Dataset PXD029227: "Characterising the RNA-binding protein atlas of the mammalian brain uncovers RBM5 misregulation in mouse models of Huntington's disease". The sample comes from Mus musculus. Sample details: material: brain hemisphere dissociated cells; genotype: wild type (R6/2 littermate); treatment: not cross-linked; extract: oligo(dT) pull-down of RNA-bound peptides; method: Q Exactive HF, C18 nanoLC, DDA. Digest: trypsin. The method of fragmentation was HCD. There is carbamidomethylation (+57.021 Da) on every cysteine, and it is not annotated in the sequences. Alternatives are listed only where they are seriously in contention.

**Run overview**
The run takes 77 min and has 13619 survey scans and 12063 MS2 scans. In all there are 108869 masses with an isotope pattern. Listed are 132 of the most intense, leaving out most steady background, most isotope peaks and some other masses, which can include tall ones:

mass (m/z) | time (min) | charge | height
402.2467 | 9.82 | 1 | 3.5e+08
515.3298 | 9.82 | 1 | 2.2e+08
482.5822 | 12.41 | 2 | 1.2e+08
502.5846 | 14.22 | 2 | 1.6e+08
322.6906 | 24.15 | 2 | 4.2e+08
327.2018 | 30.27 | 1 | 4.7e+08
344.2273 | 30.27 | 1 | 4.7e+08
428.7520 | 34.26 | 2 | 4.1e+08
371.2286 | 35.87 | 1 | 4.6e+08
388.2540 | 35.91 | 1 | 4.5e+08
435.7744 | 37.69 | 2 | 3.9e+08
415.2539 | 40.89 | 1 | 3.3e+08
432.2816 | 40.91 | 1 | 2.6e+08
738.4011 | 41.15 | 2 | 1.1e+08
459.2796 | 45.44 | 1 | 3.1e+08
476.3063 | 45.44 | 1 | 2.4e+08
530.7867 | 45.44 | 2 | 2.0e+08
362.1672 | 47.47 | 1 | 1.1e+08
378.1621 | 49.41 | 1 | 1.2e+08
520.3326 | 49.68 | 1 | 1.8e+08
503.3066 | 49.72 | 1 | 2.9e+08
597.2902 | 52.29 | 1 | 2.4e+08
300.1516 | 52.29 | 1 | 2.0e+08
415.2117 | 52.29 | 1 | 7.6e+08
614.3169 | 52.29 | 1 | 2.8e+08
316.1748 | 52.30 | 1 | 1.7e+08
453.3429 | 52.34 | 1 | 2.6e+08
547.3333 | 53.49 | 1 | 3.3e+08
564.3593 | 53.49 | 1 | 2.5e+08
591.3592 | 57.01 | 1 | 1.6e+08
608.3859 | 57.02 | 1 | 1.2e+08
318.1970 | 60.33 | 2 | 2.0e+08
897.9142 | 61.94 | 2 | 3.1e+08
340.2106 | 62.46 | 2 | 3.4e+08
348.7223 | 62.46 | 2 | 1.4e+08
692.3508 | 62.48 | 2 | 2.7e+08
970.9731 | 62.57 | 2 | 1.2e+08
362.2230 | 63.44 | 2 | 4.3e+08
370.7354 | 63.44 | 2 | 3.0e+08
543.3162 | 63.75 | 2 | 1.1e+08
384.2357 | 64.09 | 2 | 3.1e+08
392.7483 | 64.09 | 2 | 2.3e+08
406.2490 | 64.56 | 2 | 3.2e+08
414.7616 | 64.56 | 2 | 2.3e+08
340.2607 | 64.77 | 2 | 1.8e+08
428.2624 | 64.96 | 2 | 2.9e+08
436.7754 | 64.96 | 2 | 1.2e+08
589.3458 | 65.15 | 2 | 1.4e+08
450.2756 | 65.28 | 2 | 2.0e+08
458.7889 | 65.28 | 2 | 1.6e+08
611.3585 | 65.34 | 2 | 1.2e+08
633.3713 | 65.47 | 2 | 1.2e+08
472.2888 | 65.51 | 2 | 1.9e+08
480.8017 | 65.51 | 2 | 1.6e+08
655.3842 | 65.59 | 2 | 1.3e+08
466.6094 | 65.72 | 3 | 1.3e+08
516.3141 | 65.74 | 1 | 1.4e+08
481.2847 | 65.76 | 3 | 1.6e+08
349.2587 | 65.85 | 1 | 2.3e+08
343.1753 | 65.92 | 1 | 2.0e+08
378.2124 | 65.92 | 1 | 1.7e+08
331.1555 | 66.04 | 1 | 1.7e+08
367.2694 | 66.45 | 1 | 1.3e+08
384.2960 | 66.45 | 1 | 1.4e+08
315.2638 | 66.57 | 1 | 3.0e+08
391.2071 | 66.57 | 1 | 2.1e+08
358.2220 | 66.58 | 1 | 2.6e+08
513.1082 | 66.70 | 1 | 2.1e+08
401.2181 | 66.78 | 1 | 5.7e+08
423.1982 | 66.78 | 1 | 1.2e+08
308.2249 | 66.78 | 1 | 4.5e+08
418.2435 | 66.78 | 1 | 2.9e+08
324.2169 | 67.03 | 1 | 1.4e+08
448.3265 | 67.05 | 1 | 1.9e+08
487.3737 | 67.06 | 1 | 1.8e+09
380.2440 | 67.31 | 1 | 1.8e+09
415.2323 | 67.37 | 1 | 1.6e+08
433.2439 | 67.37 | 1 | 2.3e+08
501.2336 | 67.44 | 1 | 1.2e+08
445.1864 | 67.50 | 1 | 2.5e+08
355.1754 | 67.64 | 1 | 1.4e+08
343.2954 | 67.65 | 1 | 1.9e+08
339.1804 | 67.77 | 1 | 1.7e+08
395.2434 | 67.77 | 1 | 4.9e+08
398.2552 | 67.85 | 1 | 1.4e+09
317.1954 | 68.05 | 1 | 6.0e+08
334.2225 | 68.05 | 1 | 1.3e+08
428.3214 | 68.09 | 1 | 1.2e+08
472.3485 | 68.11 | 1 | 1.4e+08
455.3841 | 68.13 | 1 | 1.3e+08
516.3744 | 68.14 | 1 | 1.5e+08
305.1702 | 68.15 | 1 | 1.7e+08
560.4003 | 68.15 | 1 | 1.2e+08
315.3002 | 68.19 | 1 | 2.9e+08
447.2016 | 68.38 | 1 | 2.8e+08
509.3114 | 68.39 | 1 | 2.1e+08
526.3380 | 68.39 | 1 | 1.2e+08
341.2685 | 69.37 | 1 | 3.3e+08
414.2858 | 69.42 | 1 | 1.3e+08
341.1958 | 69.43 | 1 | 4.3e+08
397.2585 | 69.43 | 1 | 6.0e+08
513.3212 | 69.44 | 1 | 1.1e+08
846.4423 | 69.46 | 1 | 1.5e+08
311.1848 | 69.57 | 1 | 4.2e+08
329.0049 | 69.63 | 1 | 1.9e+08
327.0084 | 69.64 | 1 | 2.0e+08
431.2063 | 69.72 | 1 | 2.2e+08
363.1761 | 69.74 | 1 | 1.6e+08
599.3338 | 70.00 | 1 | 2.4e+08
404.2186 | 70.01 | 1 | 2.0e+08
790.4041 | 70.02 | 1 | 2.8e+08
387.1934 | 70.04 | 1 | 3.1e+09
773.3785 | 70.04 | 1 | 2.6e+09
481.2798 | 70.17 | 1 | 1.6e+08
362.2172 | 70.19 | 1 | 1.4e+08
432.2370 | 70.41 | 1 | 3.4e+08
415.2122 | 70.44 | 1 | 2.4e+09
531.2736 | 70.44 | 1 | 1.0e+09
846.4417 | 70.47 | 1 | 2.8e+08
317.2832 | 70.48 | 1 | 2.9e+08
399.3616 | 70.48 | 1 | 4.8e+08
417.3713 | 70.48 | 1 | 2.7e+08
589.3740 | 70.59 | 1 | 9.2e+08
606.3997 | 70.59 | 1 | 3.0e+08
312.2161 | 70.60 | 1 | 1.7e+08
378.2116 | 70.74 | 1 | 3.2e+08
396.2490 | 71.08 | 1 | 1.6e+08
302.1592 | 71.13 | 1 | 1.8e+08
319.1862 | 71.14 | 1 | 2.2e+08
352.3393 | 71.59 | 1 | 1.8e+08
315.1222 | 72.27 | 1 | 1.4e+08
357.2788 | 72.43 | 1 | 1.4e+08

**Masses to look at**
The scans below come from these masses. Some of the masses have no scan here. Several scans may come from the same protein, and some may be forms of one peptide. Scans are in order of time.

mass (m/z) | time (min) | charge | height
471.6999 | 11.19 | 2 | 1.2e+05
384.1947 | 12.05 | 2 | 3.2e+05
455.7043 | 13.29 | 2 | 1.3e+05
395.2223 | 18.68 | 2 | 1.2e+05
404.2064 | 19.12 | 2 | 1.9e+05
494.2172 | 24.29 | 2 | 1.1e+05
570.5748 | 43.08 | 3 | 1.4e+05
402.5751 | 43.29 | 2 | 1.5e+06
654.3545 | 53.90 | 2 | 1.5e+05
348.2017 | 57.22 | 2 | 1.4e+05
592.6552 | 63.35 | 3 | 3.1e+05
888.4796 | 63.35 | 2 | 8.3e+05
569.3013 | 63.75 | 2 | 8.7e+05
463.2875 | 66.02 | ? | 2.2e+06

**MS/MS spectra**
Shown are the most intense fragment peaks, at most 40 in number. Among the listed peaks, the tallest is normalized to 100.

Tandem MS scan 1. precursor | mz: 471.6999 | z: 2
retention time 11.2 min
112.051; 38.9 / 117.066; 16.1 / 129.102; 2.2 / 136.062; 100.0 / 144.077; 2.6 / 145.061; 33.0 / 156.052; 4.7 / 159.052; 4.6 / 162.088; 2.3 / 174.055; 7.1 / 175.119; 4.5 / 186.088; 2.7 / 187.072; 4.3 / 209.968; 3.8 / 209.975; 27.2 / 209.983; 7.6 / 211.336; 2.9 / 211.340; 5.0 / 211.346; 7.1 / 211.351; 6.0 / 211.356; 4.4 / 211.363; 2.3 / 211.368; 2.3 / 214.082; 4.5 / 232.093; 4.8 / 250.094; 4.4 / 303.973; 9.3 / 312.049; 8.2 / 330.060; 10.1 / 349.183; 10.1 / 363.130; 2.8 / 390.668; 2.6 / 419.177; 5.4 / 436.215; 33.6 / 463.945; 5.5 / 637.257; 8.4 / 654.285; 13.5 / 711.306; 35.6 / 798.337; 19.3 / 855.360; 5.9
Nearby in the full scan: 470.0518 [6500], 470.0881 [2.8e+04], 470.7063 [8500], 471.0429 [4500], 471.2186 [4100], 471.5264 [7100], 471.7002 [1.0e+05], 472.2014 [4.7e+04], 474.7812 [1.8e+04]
Putative IDs:
* SGSGW[Dioxidation]SSSR (prob. 90%)
Peak labels:
175.119 → y1
349.183 → y3
436.215 → y4
654.285 → y5
711.306 → y6
798.337 → y7
855.360 → y8
145.061 → b2
232.093 → b3
637.257 → y5-NH3
390.668 → y7-H2O 2+
419.177 → y8-H2O 2+
214.082 → b3-H2O
117.066 → a2
363.130 → internal-SGW[Dioxidation]

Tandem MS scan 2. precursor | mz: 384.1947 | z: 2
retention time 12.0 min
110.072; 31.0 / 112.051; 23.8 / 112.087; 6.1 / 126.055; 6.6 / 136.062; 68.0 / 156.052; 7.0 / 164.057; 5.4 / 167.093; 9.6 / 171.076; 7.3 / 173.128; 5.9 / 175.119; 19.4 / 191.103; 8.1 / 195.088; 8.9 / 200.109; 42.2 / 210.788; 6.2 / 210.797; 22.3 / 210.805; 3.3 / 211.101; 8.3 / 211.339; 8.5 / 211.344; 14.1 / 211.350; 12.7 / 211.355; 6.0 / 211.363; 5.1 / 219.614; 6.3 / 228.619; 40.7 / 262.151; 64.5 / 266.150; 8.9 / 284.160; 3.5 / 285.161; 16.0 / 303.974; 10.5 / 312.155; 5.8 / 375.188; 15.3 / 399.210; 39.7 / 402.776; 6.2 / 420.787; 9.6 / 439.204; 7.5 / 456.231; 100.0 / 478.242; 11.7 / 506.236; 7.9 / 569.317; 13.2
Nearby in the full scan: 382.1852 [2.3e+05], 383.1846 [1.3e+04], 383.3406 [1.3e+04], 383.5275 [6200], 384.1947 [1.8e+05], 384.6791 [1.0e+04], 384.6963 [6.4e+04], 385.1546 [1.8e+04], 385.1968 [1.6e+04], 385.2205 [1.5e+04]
Putative IDs:
* [Gln->pyro-Glu]-QSLGHSR (prob. 99%)
Peak labels:
175.119 → y1
262.151 → y2
399.210 → y3
456.231 → y4
228.619 → y4 2+
569.317 → y5
285.161 → y5 2+
312.155 → b3
506.236 → b5
439.204 → y4-NH3
219.614 → y4-H2O 2+
171.076 → a2
284.160 → a3
478.242 → a5
375.188 → precursor-H2O 2+
167.093 → internal-GH-CO
195.088 → internal-GH
110.072 → H immonium
112.087 → R-NH3 immonium

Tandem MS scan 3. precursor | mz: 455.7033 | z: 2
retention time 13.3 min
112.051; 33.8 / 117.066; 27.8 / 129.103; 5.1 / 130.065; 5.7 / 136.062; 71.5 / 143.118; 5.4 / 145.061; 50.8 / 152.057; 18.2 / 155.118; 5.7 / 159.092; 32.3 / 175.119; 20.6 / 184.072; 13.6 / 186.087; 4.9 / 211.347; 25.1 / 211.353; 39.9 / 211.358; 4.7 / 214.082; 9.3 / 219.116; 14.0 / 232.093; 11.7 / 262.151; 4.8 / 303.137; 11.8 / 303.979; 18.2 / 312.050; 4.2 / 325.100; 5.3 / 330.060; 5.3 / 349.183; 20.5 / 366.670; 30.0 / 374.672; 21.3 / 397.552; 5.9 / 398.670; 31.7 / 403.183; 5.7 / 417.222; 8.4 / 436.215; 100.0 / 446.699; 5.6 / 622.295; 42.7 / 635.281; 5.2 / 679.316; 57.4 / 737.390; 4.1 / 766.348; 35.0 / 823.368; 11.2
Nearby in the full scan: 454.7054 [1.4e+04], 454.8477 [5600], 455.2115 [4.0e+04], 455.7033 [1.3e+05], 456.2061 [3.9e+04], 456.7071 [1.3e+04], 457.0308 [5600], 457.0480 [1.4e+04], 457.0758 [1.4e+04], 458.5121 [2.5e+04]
Compared with scan 1, the neutral mass is about 31.99 Da lighter. Recurring here: scan 1's b2, b3, y1, y3 and y4. Moved by the same mass: that scan's y5 to 622.295, y6 to 679.316, y7 to 766.348, y8 to 823.368.
Putative IDs:
* SGSGWSSSR (prob. 99%)
Peak labels:
175.119 → y1
262.151 → y2
349.183 → y3
436.215 → y4
622.295 → y5
679.316 → y6
766.348 → y7
823.368 → y8
145.061 → b2
232.093 → b3
303.137 → y5-NH3 2+
374.672 → y7-H2O 2+
403.183 → y8-H2O 2+
214.082 → b3-H2O
117.066 → a2
446.699 → precursor-H2O 2+
159.092 → W immonium

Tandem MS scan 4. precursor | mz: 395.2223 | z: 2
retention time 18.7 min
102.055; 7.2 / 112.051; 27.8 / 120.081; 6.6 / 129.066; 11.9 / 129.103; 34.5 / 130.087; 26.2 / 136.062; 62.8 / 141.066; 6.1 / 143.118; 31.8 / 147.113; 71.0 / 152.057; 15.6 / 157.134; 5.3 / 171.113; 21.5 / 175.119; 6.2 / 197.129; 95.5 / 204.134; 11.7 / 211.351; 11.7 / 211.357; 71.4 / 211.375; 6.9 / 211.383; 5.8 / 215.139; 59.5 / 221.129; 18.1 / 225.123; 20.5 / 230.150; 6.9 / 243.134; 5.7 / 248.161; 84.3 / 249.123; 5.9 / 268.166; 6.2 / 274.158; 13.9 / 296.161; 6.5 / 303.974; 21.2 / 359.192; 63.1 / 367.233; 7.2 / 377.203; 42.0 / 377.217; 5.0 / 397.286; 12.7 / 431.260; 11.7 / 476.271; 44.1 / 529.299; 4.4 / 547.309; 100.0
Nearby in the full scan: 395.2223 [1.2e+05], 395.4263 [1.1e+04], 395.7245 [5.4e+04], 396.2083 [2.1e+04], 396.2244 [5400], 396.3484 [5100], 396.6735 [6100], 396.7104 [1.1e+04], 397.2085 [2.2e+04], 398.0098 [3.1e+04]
Putative IDs:
* ELAVETK (prob. 90%)
Peak labels:
147.113 → y1
248.161 → y2
377.203 → y3
476.271 → y4
547.309 → y5
274.158 → y5 2+
243.134 → b2
129.103 → y1-H2O
130.087 → y1-NH3
230.150 → y2-H2O
359.192 → y3-H2O
529.299 → y5-H2O
225.123 → b2-H2O
296.161 → b3-H2O
102.055 → a1
215.139 → a2
143.118 → internal-AV-CO
171.113 → internal-AV

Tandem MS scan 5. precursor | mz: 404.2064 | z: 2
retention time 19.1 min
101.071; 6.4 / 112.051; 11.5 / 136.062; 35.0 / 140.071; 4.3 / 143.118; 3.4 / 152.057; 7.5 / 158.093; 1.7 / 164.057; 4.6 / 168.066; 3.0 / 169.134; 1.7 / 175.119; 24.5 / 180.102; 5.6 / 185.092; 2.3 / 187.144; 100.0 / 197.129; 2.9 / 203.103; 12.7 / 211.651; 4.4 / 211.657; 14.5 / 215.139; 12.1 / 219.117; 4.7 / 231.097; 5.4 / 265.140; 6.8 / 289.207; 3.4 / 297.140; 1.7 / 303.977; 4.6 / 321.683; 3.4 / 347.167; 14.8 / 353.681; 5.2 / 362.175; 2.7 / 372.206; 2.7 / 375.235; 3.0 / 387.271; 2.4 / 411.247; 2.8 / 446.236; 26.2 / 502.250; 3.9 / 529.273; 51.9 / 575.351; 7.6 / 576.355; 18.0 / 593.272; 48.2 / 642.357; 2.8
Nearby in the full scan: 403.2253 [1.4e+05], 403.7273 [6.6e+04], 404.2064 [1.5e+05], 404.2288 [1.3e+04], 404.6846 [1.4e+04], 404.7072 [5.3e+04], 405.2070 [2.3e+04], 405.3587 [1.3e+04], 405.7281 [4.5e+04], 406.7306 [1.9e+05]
Putative IDs:
* TLM[Oxidation]VGDR (prob. 99%)
Peak labels:
175.119 → y1
347.167 → y3
446.236 → y4
593.272 → y5
297.140 → y5 2+
353.681 → y6 2+
215.139 → b2
362.175 → b3
158.093 → y1-NH3
529.273 → y5-CH4SO
265.140 → y5-CH4SO 2+
642.357 → y6-CH4SO
321.683 → y6-CH4SO 2+
197.129 → b2-H2O
187.144 → a2
372.206 → precursor-CH4SO 2+

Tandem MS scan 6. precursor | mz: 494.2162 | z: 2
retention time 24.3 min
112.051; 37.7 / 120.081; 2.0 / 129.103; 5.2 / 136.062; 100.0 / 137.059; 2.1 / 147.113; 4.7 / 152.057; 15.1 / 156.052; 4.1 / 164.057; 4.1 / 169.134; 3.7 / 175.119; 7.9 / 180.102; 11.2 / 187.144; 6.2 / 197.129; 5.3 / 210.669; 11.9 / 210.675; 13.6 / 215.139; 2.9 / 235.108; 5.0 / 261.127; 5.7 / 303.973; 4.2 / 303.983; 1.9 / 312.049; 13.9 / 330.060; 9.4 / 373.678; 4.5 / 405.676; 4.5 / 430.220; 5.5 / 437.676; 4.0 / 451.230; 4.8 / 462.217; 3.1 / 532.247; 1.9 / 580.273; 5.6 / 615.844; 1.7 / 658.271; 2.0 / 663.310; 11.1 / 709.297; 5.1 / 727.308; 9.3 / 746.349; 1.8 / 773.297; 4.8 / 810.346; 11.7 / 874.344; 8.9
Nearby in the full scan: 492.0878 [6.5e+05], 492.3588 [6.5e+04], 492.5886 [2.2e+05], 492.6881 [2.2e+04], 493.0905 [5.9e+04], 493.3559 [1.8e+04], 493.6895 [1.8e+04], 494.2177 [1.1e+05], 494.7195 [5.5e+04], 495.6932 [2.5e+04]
Putative IDs:
* IM[Oxidation]M[Oxidation]EFER (prob. 85%)
* ITDFGM[Oxidation]CK (prob. 5%)
More than one sequence is compatible with the scan.
Peak labels, assuming the first:
175.119 → y1
451.230 → y3
580.273 → y4
727.308 → y5
874.344 → y6
437.676 → y6 2+
261.127 → b2
663.310 → y5-CH4SO
709.297 → y5-H2O
810.346 → y6-CH4SO
405.676 → y6-CH4SO 2+
197.129 → b2-CH4SO
462.217 → precursor-CH4SO 2+
120.081 → F immonium

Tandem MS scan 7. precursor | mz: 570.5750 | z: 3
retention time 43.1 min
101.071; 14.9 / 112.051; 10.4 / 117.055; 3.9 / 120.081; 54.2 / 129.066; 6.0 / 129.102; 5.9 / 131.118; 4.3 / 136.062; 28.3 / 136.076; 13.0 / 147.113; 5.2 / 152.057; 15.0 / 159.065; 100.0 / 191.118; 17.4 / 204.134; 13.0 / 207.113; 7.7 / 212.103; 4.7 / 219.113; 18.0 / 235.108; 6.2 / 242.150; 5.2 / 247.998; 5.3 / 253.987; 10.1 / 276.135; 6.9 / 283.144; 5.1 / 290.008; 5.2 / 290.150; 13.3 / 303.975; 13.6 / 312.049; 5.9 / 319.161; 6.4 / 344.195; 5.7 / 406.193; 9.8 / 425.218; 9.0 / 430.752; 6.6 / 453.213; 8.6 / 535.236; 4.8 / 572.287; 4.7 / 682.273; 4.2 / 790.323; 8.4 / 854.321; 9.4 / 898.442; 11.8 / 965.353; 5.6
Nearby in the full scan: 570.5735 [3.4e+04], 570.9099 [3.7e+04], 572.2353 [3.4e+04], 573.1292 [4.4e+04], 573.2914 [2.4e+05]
Putative IDs:
* FAAYFQQGDM[Oxidation]ESN[Deamidated]GK (prob. 99%)
Peak labels:
147.113 → y1
204.134 → y2
319.161 → y3
406.193 → y4
535.236 → y5
682.273 → y6
854.321 → y8
219.113 → b2
290.150 → b3
453.213 → b4
129.102 → y1-H2O
790.323 → y8-CH4SO
965.353 → y9-NH3
191.118 → a2
425.218 → a4
101.071 → Q immonium
120.081 → F immonium
136.076 → Y immonium

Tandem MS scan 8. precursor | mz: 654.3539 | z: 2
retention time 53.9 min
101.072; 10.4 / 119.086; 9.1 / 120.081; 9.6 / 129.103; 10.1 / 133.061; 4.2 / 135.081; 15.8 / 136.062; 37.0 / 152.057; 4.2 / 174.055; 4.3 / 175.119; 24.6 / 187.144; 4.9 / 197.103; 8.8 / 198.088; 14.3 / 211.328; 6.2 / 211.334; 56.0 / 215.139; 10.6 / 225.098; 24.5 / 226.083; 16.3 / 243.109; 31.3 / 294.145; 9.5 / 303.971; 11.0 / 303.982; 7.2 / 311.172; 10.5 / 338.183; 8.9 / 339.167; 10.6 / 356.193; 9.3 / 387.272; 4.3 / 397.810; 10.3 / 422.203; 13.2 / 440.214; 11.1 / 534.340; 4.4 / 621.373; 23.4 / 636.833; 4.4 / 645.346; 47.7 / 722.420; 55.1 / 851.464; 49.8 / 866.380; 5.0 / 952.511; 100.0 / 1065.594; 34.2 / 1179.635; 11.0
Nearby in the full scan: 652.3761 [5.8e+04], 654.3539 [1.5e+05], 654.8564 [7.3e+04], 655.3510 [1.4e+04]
Putative IDs:
* QNITETSFVLR (prob. 99%)
Peak labels:
175.119 → y1
387.272 → y3
534.340 → y4
621.373 → y5
722.420 → y6
851.464 → y7
952.511 → y8
1065.594 → y9
1179.635 → y10
243.109 → b2
356.193 → b3
225.098 → b2-H2O
226.083 → b2-NH3
338.183 → b3-H2O
339.167 → b3-NH3
440.214 → b4-NH3
101.072 → a1
645.346 → precursor-H2O 2+
187.144 → internal-IT-CO
215.139 → internal-IT
120.081 → F immonium

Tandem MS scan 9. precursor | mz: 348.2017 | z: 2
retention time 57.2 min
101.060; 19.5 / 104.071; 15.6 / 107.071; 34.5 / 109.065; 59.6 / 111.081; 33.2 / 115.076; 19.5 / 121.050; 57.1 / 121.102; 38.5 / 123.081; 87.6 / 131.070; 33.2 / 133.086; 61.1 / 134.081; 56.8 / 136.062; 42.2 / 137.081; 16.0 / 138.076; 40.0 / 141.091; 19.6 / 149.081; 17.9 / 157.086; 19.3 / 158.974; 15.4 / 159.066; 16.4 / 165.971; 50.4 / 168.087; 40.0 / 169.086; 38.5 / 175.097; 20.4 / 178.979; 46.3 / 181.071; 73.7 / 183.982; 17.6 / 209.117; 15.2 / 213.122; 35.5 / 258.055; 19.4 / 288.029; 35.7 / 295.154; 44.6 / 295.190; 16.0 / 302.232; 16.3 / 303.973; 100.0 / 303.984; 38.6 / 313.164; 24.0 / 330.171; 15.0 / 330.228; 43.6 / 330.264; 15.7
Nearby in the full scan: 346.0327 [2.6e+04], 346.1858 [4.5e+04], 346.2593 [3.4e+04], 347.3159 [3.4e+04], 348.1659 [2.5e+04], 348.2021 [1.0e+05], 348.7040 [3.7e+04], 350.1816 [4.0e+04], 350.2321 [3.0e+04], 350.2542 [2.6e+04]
Putative IDs: unknown

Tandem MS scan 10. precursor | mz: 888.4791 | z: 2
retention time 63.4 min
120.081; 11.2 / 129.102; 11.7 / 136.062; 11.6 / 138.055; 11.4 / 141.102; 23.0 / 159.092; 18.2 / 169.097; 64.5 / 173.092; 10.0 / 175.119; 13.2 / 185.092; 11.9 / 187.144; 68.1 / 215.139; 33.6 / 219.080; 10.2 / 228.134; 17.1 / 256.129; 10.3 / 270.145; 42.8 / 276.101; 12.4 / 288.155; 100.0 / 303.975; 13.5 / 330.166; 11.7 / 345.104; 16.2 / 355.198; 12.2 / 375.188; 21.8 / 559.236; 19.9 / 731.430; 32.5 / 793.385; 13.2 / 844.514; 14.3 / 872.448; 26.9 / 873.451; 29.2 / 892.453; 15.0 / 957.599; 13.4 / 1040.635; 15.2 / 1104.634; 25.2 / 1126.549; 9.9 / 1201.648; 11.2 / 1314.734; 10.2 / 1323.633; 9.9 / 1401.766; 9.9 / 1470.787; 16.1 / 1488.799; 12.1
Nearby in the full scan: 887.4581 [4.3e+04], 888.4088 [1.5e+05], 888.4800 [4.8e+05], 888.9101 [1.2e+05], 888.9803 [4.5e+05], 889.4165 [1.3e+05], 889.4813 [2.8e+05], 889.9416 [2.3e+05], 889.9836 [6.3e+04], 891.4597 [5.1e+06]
Putative IDs:
* TLDNDIM[Oxidation]LIKLSSPVT (prob. 90%)
Peak labels:
731.430 → y7
844.514 → y8
957.599 → y9
1104.634 → y10
215.139 → b2
330.166 → b3
559.236 → b5
1040.635 → y10-CH4SO
1314.734 → y12-H2O
187.144 → a2
270.145 → internal-LSS-H2O
288.155 → internal-LSS
345.104 → internal-DND

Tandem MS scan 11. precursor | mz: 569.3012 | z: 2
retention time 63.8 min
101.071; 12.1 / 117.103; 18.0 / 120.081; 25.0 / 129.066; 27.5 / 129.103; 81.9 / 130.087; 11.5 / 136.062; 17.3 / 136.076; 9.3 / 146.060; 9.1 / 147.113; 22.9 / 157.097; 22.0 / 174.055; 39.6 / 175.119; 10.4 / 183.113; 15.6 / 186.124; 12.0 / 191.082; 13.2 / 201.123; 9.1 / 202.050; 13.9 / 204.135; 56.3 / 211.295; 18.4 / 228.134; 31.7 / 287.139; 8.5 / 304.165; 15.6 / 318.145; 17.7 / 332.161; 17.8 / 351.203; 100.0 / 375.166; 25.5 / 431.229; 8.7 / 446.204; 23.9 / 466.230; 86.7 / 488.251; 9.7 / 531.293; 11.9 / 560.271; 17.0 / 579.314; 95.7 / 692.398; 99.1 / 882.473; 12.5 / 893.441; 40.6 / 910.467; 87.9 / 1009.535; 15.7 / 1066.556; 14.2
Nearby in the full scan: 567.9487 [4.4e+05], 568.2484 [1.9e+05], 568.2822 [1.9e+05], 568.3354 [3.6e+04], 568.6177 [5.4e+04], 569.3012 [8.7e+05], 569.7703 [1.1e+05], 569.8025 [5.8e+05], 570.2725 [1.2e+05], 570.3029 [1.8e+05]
Putative IDs:
* AGVW[Dioxidation]LIDFGK (prob. 90%)
Peak labels:
147.113 → y1
204.135 → y2
351.203 → y3
466.230 → y4
579.314 → y5
692.398 → y6
910.467 → y7
1009.535 → y8
1066.556 → y9
129.066 → b2
228.134 → b3
446.204 → b4
129.103 → y1-H2O
130.087 → y1-NH3
186.124 → y2-H2O
893.441 → y7-NH3
101.071 → a2
157.097 → internal-GV
304.165 → internal-W[Dioxidation]L-CO
318.145 → internal-VW[Dioxidation]
332.161 → internal-W[Dioxidation]L
375.166 → internal-GVW[Dioxidation]
431.229 → internal-VW[Dioxidation]L
488.251 → internal-GVW[Dioxidation]L
560.271 → internal-W[Dioxidation]LID
120.081 → F immonium

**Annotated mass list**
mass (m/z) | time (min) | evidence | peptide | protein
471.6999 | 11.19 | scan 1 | SGSGW[Dioxidation]SSSR | HRNR of Homo sapiens, a contaminant
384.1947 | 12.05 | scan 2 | [Gln->pyro-Glu]-QSLGHSR | HRNR of Homo sapiens, a contaminant
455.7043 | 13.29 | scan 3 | SGSGWSSSR | HRNR of Homo sapiens, a contaminant
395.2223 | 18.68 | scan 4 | ELAVETK | Nsf
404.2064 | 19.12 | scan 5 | TLM[Oxidation]VGDR | Pdxp
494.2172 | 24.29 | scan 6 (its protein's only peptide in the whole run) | IM[Oxidation]M[Oxidation]EFER | Chmp2a (rests on one peptide)
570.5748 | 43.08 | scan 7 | FAAYFQQGDM[Oxidation]ESN[Deamidated]GK | Gpi
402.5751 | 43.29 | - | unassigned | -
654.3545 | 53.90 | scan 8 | QNITETSFVLR | Stxbp5
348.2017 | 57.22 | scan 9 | unassigned | -
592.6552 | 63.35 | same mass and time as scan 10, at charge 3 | TLDNDIM[Oxidation]LIKLSSPVT | Try10
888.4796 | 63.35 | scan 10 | TLDNDIM[Oxidation]LIKLSSPVT | Try10
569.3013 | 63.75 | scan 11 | AGVW[Dioxidation]LIDFGK | Itpka
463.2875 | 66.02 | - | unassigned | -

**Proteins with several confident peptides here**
- Scans 1, 2 and 3: 2 peptides of Hornerin (HRNR, Q86YZ3, Homo sapiens), a common contaminant. These scans cover residues 526-532 and 1029-1037 of its 2850 residues.